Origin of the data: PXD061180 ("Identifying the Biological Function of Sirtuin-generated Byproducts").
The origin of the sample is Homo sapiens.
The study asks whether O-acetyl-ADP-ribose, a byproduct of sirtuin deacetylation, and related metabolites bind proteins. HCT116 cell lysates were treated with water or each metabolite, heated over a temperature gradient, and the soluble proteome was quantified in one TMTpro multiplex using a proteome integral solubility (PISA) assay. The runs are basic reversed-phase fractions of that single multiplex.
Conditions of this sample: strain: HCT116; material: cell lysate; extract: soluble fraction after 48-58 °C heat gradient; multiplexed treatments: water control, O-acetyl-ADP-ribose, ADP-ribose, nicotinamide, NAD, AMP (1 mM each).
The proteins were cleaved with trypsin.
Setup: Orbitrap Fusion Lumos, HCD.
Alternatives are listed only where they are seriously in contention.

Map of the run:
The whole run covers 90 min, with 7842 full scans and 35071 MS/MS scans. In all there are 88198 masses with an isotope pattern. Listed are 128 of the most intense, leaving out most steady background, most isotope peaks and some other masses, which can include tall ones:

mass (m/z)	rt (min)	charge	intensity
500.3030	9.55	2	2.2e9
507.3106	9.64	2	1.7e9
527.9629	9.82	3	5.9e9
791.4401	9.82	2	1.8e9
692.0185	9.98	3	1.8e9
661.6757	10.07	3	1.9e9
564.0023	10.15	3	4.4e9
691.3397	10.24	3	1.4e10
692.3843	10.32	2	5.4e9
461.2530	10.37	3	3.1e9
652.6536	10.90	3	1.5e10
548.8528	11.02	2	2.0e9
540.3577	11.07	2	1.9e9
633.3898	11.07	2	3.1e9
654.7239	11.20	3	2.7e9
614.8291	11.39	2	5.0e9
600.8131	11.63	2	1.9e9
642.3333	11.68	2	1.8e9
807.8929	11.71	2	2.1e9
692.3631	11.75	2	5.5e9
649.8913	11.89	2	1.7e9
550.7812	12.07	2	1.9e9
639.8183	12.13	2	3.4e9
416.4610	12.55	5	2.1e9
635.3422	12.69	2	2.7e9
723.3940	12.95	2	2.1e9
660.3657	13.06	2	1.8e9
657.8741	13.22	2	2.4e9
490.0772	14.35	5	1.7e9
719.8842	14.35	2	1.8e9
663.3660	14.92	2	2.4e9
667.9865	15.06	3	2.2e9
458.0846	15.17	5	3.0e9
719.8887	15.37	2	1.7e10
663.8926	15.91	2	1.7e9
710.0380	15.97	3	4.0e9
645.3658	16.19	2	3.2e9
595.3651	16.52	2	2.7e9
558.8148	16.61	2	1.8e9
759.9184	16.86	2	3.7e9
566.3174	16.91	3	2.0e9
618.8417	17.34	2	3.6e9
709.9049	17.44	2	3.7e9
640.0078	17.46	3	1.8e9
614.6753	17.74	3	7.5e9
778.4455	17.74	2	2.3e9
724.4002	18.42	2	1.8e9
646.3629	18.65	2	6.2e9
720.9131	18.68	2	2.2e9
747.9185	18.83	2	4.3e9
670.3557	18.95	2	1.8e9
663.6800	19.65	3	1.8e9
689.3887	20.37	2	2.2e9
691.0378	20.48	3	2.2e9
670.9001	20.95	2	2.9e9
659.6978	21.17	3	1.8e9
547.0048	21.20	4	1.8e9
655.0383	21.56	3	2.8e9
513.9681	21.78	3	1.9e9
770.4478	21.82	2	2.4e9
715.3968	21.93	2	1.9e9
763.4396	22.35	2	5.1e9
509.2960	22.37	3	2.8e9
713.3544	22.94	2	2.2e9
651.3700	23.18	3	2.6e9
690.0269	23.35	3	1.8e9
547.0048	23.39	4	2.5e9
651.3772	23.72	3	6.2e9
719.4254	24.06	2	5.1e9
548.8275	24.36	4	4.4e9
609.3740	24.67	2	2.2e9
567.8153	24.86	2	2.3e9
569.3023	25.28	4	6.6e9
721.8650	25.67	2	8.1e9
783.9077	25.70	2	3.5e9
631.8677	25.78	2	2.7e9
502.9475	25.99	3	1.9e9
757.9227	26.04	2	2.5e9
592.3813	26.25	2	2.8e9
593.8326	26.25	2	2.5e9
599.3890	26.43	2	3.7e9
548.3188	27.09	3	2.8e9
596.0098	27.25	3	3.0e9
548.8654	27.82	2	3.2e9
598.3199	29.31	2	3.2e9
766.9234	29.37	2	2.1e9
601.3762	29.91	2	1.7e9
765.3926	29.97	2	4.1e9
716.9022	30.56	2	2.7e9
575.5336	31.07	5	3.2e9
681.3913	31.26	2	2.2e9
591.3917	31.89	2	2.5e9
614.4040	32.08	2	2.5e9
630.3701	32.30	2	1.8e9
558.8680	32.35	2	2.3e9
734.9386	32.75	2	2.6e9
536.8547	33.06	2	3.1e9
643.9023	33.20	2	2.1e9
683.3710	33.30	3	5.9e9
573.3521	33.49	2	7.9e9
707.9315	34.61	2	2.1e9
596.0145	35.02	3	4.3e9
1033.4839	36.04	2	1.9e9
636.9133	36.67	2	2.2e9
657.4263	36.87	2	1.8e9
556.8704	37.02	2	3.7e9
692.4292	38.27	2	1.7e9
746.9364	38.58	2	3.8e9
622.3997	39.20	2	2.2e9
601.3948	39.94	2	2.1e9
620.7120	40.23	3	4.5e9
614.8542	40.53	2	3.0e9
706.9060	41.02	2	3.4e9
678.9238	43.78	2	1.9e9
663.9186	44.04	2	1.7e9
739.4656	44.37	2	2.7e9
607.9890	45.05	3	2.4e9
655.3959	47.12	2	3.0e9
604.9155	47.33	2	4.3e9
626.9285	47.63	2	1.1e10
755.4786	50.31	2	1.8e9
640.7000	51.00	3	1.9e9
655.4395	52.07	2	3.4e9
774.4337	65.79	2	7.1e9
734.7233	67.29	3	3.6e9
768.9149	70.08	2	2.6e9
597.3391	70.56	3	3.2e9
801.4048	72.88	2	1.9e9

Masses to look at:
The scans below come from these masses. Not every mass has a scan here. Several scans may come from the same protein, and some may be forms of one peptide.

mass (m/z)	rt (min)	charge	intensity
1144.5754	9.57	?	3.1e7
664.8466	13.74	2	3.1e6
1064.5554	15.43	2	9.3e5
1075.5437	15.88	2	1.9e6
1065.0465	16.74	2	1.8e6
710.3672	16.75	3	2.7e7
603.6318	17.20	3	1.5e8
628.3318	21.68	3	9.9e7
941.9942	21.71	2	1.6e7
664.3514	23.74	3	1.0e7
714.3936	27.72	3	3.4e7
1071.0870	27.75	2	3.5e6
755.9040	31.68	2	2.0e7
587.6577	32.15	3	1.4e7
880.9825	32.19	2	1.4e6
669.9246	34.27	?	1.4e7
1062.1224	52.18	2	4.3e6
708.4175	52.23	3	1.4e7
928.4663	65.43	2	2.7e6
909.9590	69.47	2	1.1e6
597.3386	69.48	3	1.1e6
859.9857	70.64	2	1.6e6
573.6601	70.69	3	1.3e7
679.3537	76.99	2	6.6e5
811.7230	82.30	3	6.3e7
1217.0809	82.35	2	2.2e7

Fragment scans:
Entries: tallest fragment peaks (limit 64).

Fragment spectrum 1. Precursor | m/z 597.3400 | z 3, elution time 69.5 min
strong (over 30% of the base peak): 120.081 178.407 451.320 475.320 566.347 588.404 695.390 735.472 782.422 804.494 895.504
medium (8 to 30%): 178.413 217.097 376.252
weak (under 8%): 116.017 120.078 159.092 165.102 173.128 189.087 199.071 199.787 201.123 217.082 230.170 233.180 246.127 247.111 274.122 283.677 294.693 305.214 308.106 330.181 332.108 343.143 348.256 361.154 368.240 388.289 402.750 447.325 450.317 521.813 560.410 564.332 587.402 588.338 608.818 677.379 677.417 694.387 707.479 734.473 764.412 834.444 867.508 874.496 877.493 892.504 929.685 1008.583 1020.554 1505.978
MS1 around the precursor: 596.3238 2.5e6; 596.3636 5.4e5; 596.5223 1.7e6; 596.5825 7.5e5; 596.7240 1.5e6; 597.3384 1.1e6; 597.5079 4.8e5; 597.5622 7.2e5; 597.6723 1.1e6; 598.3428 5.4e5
Top hit: [TMTpro]-AVLFC[Carbamidomethyl]LSEDK[TMTpro]
Estimated confidence: 0.99
Competing matches: n/a
From: Cofilin-1 (CFL1, P23528)
Explained peaks:
imm(F)	120.081
LS-CO internal	173.128
SE-CO internal	189.087
SE-H2O internal	199.071
LS internal	201.123
SE internal	217.082
C[Carbamidomethyl]L-CO internal	246.127
C[Carbamidomethyl]L internal	274.122
y2(2+)	283.677
whole tag	305.214
FC[Carbamidomethyl] internal	308.106
SED internal	332.108
C[Carbamidomethyl]LS-H2O internal	343.143
a1	348.256
C[Carbamidomethyl]LS internal	361.154
b1	376.252
a2	447.325
y1	451.320
b2	475.320
a3	560.410
y2	566.347
b3	588.404
y3-H2O	677.379
y3	695.390
a4	707.479
b4	735.472
y4-H2O	764.412
y4	782.422
a5	867.508
b5-H2O	877.493
b5	895.504
b6	1008.583

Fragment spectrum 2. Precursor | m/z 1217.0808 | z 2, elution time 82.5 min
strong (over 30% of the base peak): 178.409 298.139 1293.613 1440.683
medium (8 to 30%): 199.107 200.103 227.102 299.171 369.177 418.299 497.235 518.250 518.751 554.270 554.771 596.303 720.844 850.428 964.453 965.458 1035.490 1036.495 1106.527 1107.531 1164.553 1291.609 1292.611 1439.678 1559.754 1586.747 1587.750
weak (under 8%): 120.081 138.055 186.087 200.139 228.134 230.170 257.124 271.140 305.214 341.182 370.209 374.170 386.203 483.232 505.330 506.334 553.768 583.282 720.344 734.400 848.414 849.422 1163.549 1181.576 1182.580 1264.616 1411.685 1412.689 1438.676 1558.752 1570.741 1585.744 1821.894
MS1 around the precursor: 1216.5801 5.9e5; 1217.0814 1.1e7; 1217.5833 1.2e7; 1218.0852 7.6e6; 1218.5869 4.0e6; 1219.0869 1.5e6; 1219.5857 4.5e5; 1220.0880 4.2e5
Top hit: [TMTpro]-LSGGDDDAAGQFFPEAAQVAY
Estimated confidence: 0.90
Competing matches: n/a
From: Annexin A6 (ANXA6, P08133)
Explained peaks:
imm(F)	120.081
whole tag	305.214
b1	418.299
b2	505.330
b5	734.400
y8	848.414
b6	849.422
b7	964.453
b8	1035.490
b9	1106.527
b10	1163.549
b11	1291.609
b12	1438.676
b13	1585.744

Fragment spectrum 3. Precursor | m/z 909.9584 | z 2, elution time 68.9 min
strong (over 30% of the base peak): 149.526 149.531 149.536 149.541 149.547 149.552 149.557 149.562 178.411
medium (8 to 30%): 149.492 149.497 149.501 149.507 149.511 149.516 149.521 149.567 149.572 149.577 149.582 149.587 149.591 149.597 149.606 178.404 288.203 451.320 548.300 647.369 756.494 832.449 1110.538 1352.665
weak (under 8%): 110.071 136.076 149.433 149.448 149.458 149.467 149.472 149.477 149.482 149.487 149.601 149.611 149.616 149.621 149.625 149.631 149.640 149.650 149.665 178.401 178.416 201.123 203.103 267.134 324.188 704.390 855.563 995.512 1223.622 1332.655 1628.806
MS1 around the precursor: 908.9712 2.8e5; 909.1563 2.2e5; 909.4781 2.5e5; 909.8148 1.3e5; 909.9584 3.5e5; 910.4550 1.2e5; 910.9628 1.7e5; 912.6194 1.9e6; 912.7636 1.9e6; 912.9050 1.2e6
Top hit: [TMTpro]-NEVGQYDLEVTTF
Estimated confidence: 0.90
Competing matches: n/a
From: Cullin-5 (CUL5, Q93034)
Explained peaks:
imm(Y)	136.076
y2	267.134
b2	548.300
b3	647.369
b4	704.390
b5	832.449
b6	995.512
b7	1110.538
b8	1223.622
b9	1352.665

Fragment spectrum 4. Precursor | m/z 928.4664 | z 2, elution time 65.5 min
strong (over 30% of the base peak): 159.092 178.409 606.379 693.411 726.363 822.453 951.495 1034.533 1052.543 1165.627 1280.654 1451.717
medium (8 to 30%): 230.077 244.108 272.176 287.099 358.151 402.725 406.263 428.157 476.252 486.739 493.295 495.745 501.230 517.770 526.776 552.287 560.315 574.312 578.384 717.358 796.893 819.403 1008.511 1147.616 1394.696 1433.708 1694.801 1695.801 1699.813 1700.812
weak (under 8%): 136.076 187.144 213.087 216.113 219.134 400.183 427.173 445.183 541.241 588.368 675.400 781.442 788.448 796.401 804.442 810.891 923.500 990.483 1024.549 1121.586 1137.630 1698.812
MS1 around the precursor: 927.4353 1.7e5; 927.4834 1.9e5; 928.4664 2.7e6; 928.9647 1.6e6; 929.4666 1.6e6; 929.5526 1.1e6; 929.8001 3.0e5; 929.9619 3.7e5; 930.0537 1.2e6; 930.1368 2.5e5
Top hit: [TMTpro]-TSISEETIDNGWLS
Estimated confidence: 0.99
Competing matches: n/a
From: Protein strawberry notch homolog 1 (SBNO1, A3KN83)
Explained peaks:
imm(W)	159.092
GW-CO internal	216.113
y2	219.134
DN internal	230.077
GW internal	244.108
DNG internal	287.099
NGW internal	358.151
IDNG internal	400.183
b1	406.263
b2	493.295
a3	578.384
b3-H2O	588.368
b3	606.379
b4-H2O	675.400
b4	693.411
b5-H2O	804.442
b5	822.453
a6	923.500
b6	951.495
a7	1024.549
b7-H2O	1034.533
b7	1052.543
a8	1137.630
b8-H2O	1147.616
b8	1165.627
b9	1280.654
b10	1394.696
b11-H2O	1433.708
b11	1451.717

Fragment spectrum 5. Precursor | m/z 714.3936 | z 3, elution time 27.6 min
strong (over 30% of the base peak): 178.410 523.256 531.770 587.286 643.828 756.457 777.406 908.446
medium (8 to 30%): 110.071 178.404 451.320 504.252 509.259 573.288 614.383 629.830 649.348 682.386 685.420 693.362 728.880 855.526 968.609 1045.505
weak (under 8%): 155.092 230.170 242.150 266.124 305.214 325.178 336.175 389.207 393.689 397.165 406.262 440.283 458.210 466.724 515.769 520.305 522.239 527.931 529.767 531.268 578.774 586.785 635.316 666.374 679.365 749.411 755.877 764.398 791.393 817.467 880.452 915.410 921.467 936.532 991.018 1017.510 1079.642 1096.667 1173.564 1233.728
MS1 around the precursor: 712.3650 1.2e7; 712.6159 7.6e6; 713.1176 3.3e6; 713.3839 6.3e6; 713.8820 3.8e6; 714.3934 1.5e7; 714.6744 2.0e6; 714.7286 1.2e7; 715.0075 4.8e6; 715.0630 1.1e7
Top hit: [TMTpro]-TNEQMHQLVAAYK[TMTpro]
Estimated confidence: 0.99
Competing matches: n/a
From: Annexin A6 (ANXA6, P08133)
Explained peaks:
imm(H)	110.071
QL internal	242.150
HQ internal	266.124
whole tag	305.214
QMH internal	397.165
b1	406.262
y1	451.320
b2	520.305
b6(2+)	523.256
b7-NH3(2+)	578.774
b7(2+)	587.286
y2	614.383
b8-NH3(2+)	635.316
b8(2+)	643.828
b3	649.348
y3	685.420
b9(2+)	693.362
b10(2+)	728.880
a4	749.411
y4	756.457
b11(2+)	764.398
b4	777.406
y5	855.526
a5	880.452
b5	908.446
y6	968.609
a6	1017.510
b6	1045.505
y7-NH3	1079.642
y7	1096.667
b7	1173.564
y8	1233.728

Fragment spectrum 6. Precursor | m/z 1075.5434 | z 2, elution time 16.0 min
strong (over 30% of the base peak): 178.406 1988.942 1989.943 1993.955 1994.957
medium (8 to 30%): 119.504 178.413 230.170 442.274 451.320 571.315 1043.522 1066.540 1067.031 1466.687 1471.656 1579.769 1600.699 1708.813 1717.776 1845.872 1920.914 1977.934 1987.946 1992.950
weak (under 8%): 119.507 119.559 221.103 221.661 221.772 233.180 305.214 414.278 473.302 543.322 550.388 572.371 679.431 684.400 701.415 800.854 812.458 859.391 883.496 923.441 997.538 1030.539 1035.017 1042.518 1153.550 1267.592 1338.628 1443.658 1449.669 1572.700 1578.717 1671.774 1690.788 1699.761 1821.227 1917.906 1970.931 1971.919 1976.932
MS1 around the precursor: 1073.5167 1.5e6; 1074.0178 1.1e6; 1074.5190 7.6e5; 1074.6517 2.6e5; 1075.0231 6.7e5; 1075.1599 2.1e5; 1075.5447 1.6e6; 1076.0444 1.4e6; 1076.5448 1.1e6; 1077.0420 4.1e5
Top hit: [TMTpro]-HELQANC[Carbamidomethyl]YEEVK[TMTpro] with a sodium ion in place of a proton (+21.982 Da) (unlocalised)
Estimated confidence: 0.90
Competing matches: n/a
From: Cofilin-1 (CFL1, P23528)
Explained peaks:
whole tag	305.214
a1	414.278
b1	442.274
y1	451.320
a2	543.322
y2	550.388
b2	571.315
y3	679.431
b3	684.400
b10(2+)	800.854
b4	812.458
b5	883.496
b6	997.538
parent-H2O(2+)	1066.540
parent-NH3(2+)	1067.031
y6	1153.550
y7	1267.592
y8	1338.628
a9	1443.658
y9-NH3	1449.669
y9	1466.687
b9	1471.656
a10	1572.700
y10	1579.769
b10	1600.699
a11	1671.774
b11	1699.761
y11	1708.813

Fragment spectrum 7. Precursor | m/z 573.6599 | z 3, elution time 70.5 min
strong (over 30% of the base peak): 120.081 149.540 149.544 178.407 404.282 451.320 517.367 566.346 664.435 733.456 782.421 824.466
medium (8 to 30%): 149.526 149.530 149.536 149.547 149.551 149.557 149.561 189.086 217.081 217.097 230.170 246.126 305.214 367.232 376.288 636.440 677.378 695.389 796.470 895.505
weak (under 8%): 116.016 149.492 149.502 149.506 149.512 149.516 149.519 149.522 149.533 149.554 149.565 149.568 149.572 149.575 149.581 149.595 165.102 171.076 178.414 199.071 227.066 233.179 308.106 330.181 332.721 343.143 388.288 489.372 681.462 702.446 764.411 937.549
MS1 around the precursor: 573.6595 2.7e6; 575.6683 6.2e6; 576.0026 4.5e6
Against scan 1, this peptide measures about 71.04 Da lighter. The peaks in common include scan 1's y1, y2, y3 and y4. Shifted by that mass: scan 1's b2 to 404.282 (b1 here), b3 to 517.367 (b2 here), b4 to 664.435 (b3 here), b5 to 824.466 (b4 here), b6 to 937.549 (b5 here).
Top hit: [TMTpro]-VLFC[Carbamidomethyl]LSEDK[TMTpro]
Estimated confidence: 0.99
Competing matches: n/a
From: Cofilin-1 (CFL1, P23528)
Explained peaks:
imm(F)	120.081
SE-CO internal	189.086
SE-H2O internal	199.071
SE internal	217.081
whole tag	305.214
FC[Carbamidomethyl] internal	308.106
a1	376.288
b1	404.282
y1	451.320
a2	489.372
b2	517.367
y2	566.346
a3	636.440
b3	664.435
y3-H2O	677.378
y3	695.389
y4-H2O	764.411
y4	782.421
a4	796.470
b4	824.466
y5	895.505
b5	937.549

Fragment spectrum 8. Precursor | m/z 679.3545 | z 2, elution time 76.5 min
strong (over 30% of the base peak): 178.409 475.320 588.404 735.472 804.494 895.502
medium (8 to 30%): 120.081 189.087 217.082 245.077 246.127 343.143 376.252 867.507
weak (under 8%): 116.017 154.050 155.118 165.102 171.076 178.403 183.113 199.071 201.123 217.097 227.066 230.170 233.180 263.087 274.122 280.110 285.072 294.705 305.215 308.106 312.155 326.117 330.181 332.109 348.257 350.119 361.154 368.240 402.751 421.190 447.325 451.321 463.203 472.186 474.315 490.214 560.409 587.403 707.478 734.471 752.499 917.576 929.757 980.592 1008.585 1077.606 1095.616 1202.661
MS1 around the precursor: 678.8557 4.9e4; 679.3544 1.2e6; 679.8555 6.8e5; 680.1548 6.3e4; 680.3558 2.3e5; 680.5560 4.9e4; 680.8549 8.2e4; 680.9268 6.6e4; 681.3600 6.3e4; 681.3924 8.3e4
Against scan 1, the neutral mass is about 432.30 Da lighter. The peaks in common include scan 1's b1, b2, b3, b4, b5 and b6. Moved by the same mass: that scan's y3 to 263.087 (y2 here), y4 to 350.119 (y3 here).
Top hit: [TMTpro]-AVLFC[Carbamidomethyl]LSED
Estimated confidence: 0.99
Competing matches: n/a
From: Cofilin-1 (CFL1, P23528)
Explained peaks:
imm(F)	120.081
LS-H2O internal	183.113
SE-CO internal	189.087
SE-H2O internal	199.071
LS internal	201.123
SE internal	217.082
y2-H2O	245.077
C[Carbamidomethyl]L-CO internal	246.127
y2	263.087
C[Carbamidomethyl]L internal	274.122
FC[Carbamidomethyl]-CO internal	280.110
whole tag	305.215
FC[Carbamidomethyl] internal	308.106
y3-H2O	332.109
C[Carbamidomethyl]LS-H2O internal	343.143
a1	348.257
y3	350.119
C[Carbamidomethyl]LS internal	361.154
b1	376.252
LFC[Carbamidomethyl] internal	421.190
a2	447.325
y4	463.203
b2	475.320
a3	560.409
b3	588.404
a4	707.478
b4	735.472
a5	867.507
b5	895.502
a6	980.592
b6	1008.585
b7-H2O	1077.606
b7	1095.616

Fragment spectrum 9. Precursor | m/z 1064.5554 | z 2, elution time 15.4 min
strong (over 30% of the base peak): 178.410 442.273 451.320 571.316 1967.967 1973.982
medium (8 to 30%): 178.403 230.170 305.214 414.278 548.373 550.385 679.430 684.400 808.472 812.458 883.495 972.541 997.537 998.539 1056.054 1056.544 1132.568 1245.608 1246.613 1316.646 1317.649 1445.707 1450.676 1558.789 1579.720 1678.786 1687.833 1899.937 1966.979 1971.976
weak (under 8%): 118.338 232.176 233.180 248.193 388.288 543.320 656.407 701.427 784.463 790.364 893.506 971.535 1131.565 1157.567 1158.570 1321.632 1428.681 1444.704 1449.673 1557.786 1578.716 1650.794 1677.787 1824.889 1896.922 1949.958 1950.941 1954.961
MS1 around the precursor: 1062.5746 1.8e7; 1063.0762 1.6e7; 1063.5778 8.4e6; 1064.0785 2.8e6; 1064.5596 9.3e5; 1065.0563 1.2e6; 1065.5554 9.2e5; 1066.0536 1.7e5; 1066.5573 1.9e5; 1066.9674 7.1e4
Compared with scan 6, the neutral mass is about 21.98 Da lighter. Recurring here: scan 6's b2, b3, b4, b5, b6, y1, y2 and y3. Shifted by that mass: scan 6's b9 to 1449.673, b10 to 1578.716, b11 to 1677.787, y6 to 1131.565, y7 to 1245.608.
Top hit: [TMTpro]-HELQANC[Carbamidomethyl]YEEVK[TMTpro]
Estimated confidence: 0.99
Competing matches: n/a
From: Cofilin-1 (CFL1, P23528)
Explained peaks:
whole tag	305.214
a1	414.278
b1	442.273
y1	451.320
a2	543.320
y2	550.385
b2	571.316
a3	656.407
y3	679.430
b3	684.400
a4	784.463
y4	808.472
b4	812.458
b5	883.495
y5	971.535
y5 isotope	972.541
b6	997.537
b6 isotope	998.539
y6	1131.565
y6 isotope	1132.568
b7	1157.567
b7 isotope	1158.570
y7	1245.608
y7 isotope	1246.613
y8	1316.646
y9	1444.704
b9	1449.673
y10	1557.786
b10	1578.716
b11	1677.787

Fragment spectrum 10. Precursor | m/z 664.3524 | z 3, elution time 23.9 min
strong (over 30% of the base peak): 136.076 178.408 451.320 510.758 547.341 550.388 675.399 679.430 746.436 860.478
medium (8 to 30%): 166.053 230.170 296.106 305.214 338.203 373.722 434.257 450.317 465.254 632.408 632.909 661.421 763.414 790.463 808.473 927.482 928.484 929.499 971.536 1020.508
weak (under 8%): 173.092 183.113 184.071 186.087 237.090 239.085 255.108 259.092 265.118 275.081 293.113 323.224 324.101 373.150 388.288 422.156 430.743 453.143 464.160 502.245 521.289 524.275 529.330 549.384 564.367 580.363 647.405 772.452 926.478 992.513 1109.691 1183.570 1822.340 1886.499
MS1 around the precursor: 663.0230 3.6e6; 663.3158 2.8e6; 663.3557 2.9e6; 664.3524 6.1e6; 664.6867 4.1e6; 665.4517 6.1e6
Compared with scan 9, this peptide measures about 137.06 Da lighter. The peaks in common include scan 9's y1, y2, y3, y4 and y5. Shifted by that mass: that scan's b2 to 434.257 (b1 here), b3 to 547.341 (b2 here), b4 to 675.399 (b3 here), b5 to 746.436 (b4 here), b6 to 860.478 (b5 here).
Top hit: [TMTpro]-ELQANC[Carbamidomethyl]YEEVK[TMTpro]
Estimated confidence: 0.99
Competing matches: n/a
From: Cofilin-1 (CFL1, P23528)
Explained peaks:
imm(Y)	136.076
AN internal	186.087
EE internal	259.092
YE-CO internal	265.118
NC[Carbamidomethyl] internal	275.081
YE internal	293.113
C[Carbamidomethyl]Y-CO internal	296.106
whole tag	305.214
C[Carbamidomethyl]Y internal	324.101
YEE internal	422.156
b1	434.257
y1	451.320
C[Carbamidomethyl]YE internal	453.143
b2-H2O	529.330
b2	547.341
y2	550.388
a3	647.405
y3-H2O	661.421
b3	675.399
y3	679.430
b4	746.436
y4-H2O	790.463
y4	808.473
b5	860.478
y5	971.536
a6	992.513
b6	1020.508
b7	1183.570

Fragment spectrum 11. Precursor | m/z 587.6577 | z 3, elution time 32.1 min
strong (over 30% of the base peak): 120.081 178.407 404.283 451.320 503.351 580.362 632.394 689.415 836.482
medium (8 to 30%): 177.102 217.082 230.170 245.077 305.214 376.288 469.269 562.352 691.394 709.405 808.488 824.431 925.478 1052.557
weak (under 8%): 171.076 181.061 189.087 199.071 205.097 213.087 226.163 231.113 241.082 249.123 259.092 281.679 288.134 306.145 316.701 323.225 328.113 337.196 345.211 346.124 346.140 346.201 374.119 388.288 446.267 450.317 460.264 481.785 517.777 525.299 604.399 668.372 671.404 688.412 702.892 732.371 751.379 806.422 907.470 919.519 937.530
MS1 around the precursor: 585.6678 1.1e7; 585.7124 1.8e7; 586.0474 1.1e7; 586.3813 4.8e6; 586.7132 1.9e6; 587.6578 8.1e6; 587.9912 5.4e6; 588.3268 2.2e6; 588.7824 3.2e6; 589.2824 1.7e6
Top hit: [TMTpro]-VVEGFTDEEK[TMTpro]
Estimated confidence: 0.99
Competing matches: n/a
From: Ubiquitin-protein ligase E3C (UBE3C, Q15386)
Explained peaks:
imm(F)	120.081
GF-CO internal	177.102
TD-CO internal	189.087
TD-H2O internal	199.071
GF internal	205.097
TD internal	217.082
y1(2+)	226.163
FT-H2O internal	231.113
EE-H2O internal	241.082
DE internal	245.077
FT internal	249.123
EE internal	259.092
y2-H2O(2+)	281.679
GFT-H2O internal	288.134
whole tag	305.214
GFT internal	306.145
TDE-H2O internal	328.113
TDE internal	346.124
y3-H2O(2+)	346.201
DEE internal	374.119
a1	376.288
b1	404.283
y1	451.320
b2	503.351
y2-H2O	562.352
y2	580.362
a3	604.399
b3	632.394
b4-H2O	671.404
b4	689.415
y3-H2O	691.394
y3	709.405
y4-H2O	806.422
a5	808.488
y4	824.431
b5	836.482
y5-H2O	907.470
b6-H2O	919.519
y5	925.478
b6	937.530
b7	1052.557

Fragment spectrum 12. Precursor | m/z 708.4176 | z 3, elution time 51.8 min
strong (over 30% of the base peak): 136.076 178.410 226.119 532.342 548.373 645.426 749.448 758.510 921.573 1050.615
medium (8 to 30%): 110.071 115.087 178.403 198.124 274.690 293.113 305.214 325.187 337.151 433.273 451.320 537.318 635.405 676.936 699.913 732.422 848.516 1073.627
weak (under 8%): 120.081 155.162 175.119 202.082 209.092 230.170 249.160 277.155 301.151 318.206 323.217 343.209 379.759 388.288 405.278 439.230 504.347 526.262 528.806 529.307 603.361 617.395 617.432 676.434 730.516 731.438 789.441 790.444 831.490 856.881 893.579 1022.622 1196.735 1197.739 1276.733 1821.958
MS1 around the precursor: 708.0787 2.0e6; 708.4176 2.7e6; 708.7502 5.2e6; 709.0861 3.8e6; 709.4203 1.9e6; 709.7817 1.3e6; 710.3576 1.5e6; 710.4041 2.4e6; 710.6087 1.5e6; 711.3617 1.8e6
Top hit: [TMTpro]-QVLLYEPQVNSPK[TMTpro]
Estimated confidence: 0.99
Competing matches: n/a
From: Cullin-5 (CUL5, Q93034)
Explained peaks:
imm(Y)	136.076
PQ-CO internal	198.124
NS internal	202.082
PQ internal	226.119
LY-CO internal	249.160
y2(2+)	274.690
LY internal	277.155
YE internal	293.113
VNS internal	301.151
whole tag	305.214
y3(2+)	318.206
PQV internal	325.187
a1	405.278
b1	433.273
PQVN internal	439.230
y1	451.320
a2	504.347
PQVNS internal	526.262
y7-NH3(2+)	528.806
y7-NH3(2+) isotope	529.307
b2	532.342
y7(2+)	537.318
y2	548.373
y3-H2O	617.395
a3	617.432
y3	635.405
b3	645.426
a4	730.516
y4-H2O	731.438
y4-NH3	732.422
y4	749.448
b4	758.510
y5-NH3	831.490
y5	848.516
a5	893.579
b5	921.573
a6	1022.622
b6	1050.615
y7	1073.627

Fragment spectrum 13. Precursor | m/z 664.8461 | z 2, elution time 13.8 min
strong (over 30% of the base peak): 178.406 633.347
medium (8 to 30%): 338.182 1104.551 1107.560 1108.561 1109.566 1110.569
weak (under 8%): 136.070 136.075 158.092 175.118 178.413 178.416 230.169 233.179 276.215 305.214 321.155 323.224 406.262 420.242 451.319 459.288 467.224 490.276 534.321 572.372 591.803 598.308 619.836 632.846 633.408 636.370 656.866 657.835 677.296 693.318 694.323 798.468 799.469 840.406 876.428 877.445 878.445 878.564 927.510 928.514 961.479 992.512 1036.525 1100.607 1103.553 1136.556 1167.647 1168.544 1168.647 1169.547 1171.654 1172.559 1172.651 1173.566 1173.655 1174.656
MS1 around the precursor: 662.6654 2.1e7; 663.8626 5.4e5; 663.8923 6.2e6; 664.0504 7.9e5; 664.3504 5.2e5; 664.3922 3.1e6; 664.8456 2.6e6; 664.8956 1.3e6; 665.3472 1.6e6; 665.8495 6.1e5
Top hit: [TMTpro]-M[Oxidation]ALPEEYR
Estimated confidence: 0.80
Competing matches: n/a
From: Elongator complex protein 3 (ELP3, Q9H9T3), if the peptide is right
Explained peaks:
imm(Y)	136.075
y1-NH3	158.092
y1	175.118
whole tag	305.214
y2-NH3	321.155
y2	338.182
b2-CH4SO	459.288
y3	467.224
b3-CH4SO	572.372
parent-CH4SO(2+)	632.846
b3	636.370
y5	693.318
b5-CH4SO	798.468
y7	877.445
b6-CH4SO	927.510
b7-H2O	1136.556

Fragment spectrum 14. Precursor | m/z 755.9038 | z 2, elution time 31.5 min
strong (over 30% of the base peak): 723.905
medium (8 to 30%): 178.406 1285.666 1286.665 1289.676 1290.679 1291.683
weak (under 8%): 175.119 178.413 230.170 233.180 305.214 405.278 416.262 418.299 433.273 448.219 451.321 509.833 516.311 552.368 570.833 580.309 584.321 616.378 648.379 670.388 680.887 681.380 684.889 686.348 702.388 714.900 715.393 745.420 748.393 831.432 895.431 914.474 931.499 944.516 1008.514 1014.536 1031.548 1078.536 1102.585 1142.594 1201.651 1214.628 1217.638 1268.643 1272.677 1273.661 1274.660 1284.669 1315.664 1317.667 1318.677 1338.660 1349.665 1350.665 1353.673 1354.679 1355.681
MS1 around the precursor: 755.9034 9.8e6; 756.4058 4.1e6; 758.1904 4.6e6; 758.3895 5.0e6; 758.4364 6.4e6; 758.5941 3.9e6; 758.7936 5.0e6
Top hit: [TMTpro]-QM[Oxidation]WELSAVAR
Estimated confidence: 0.90
Competing matches: n/a
From: Annexin A6 (ANXA6, P08133)
Explained peaks:
y1	175.119
whole tag	305.214
a1	405.278
y4	416.262
b1	433.273
b2-CH4SO	516.311
b2	580.309
y6	616.378
b3-CH4SO	702.388
parent-CH4SO(2+)	723.905
y7	745.420
b4-CH4SO	831.432
b4	895.431
y8-NH3	914.474
y8	931.499
b5-CH4SO	944.516
b5	1008.514
y9-CH4SO	1014.536
b6-CH4SO	1031.548
y9	1078.536
b7-CH4SO	1102.585
b8-CH4SO	1201.651
b9-H2O	1318.677

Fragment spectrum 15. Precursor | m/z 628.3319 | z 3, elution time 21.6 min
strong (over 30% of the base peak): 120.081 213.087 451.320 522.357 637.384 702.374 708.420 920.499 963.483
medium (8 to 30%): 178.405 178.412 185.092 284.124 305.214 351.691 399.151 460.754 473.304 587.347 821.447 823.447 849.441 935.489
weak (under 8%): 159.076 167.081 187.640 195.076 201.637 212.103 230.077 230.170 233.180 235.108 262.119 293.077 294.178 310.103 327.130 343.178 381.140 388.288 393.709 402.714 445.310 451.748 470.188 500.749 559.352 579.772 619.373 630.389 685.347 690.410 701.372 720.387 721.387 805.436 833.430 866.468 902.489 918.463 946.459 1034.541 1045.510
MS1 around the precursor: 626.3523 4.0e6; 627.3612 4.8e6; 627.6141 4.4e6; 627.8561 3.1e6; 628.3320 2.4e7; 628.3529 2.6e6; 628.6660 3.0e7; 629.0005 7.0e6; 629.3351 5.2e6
Top hit: [TMTpro]-PANDFNPDADAK[TMTpro]
Estimated confidence: 0.99
Competing matches: n/a
From: Annexin A6 (ANXA6, P08133)
Explained peaks:
imm(F)	120.081
PD-CO internal	185.092
NP internal	212.103
PD internal	213.087
ND internal	230.077
FN internal	262.119
PDA internal	284.124
whole tag	305.214
NPD internal	327.130
PDAD internal	399.151
a2	445.310
y1	451.320
y6-H2O(2+)	451.748
y6(2+)	460.754
PDADA internal	470.188
b2	473.304
y2	522.357
a3	559.352
b3	587.347
y3-H2O	619.373
y3	637.384
b4-NH3	685.347
y4-H2O	690.410
b4	702.374
y4	708.420
y5-H2O	805.436
a5	821.447
y5	823.447
b5	849.441
y6-H2O	902.489
y6	920.499
a6	935.489
b6-NH3	946.459
b6	963.483
y7	1034.541

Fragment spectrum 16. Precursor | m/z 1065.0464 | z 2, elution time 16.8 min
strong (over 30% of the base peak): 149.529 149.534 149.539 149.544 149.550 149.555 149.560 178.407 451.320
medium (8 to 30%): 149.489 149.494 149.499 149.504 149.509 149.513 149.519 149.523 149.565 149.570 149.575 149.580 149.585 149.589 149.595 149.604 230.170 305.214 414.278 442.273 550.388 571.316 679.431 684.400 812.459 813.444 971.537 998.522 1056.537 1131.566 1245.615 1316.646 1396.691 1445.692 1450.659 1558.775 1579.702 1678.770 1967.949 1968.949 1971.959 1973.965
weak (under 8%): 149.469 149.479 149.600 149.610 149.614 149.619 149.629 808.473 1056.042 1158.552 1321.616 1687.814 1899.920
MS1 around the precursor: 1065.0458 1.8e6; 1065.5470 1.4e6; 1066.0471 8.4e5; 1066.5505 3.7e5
Compared with scan 9, the neutral mass is about 0.98 Da heavier. Recurring here: scan 9's y1, y2, y3, y4, y5, y6, y7 and y8. Shifted by that mass: that scan's b4 to 813.444, b6 to 998.522, b7 to 1158.552, b9 to 1450.659, b10 to 1579.702.
Top hit: [TMTpro]-HELQ[Deamidated]ANC[Carbamidomethyl]YEEVK[TMTpro]
Estimated confidence: 0.95
Competing matches: n/a
From: Cofilin-1 (CFL1, P23528)
Explained peaks:
whole tag	305.214
a1	414.278
b1	442.273
y1	451.320
y2	550.388
b2	571.316
y3	679.431
b3	684.400
y4	808.473
b4	813.444
y5	971.537
b6	998.522
parent-H2O(2+)	1056.042
parent-NH3(2+)	1056.537
y6	1131.566
b7	1158.552
y7	1245.615
y8	1316.646
b8	1321.616
y9	1445.692
b9	1450.659
y10	1558.775
b10	1579.702
b11	1678.770
y11	1687.814

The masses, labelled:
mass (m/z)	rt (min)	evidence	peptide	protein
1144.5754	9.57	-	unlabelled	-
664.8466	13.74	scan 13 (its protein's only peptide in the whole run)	[TMTpro]-M[Oxidation]ALPEEYR (uncertain)	ELP3, if the peptide is right (rests on one peptide)
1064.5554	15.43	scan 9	[TMTpro]-HELQANC[Carbamidomethyl]YEEVK[TMTpro]	CFL1
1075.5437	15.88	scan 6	[TMTpro]-HELQANC[Carbamidomethyl]YEEVK[TMTpro] + a sodium ion in place of a proton (+21.982 Da) (site open)	CFL1
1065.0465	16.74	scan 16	[TMTpro]-HELQ[Deamidated]ANC[Carbamidomethyl]YEEVK[TMTpro]	CFL1
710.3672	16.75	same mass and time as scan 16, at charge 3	[TMTpro]-HELQ[Deamidated]ANC[Carbamidomethyl]YEEVK[TMTpro]	CFL1
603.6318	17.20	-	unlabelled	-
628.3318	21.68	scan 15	[TMTpro]-PANDFNPDADAK[TMTpro]	ANXA6
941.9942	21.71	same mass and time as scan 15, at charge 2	[TMTpro]-PANDFNPDADAK[TMTpro]	ANXA6
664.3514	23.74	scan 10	[TMTpro]-ELQANC[Carbamidomethyl]YEEVK[TMTpro]	CFL1
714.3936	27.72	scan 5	[TMTpro]-TNEQMHQLVAAYK[TMTpro]	ANXA6
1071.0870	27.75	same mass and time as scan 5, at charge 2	[TMTpro]-TNEQMHQLVAAYK[TMTpro]	ANXA6
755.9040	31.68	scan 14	[TMTpro]-QM[Oxidation]WELSAVAR	ANXA6
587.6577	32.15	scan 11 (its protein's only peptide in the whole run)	[TMTpro]-VVEGFTDEEK[TMTpro]	UBE3C (rests on one peptide)
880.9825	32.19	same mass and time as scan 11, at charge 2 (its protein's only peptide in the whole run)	[TMTpro]-VVEGFTDEEK[TMTpro]	UBE3C (rests on one peptide)
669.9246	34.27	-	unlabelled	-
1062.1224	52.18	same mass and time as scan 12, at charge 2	[TMTpro]-QVLLYEPQVNSPK[TMTpro]	CUL5
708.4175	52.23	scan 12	[TMTpro]-QVLLYEPQVNSPK[TMTpro]	CUL5
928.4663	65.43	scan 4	[TMTpro]-TSISEETIDNGWLS	SBNO1
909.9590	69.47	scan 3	[TMTpro]-NEVGQYDLEVTTF	CUL5
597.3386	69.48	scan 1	[TMTpro]-AVLFC[Carbamidomethyl]LSEDK[TMTpro]	CFL1
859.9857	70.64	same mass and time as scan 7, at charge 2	[TMTpro]-VLFC[Carbamidomethyl]LSEDK[TMTpro]	CFL1
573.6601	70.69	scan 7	[TMTpro]-VLFC[Carbamidomethyl]LSEDK[TMTpro]	CFL1
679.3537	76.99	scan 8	[TMTpro]-AVLFC[Carbamidomethyl]LSED	CFL1
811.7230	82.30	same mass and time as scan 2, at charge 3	[TMTpro]-LSGGDDDAAGQFFPEAAQVAY	ANXA6
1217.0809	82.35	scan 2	[TMTpro]-LSGGDDDAAGQFFPEAAQVAY	ANXA6

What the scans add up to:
- Scans 1, 6, 7, 8, 9, 10 and 16: 5 peptides of Cofilin-1 (CFL1, P23528). These scans cover residues 35-44 and 133-144 of its 166 residues.
- Scans 2, 5, 14 and 15: 4 peptides of Annexin A6 (ANXA6, P08133). These scans cover residues 123-135, 320-350 and 359-370 of its 673 residues.
- Scans 3 and 12: 2 peptides of Cullin-5 (CUL5, Q93034). These scans cover residues 586-598 and 646-658 of its 780 residues.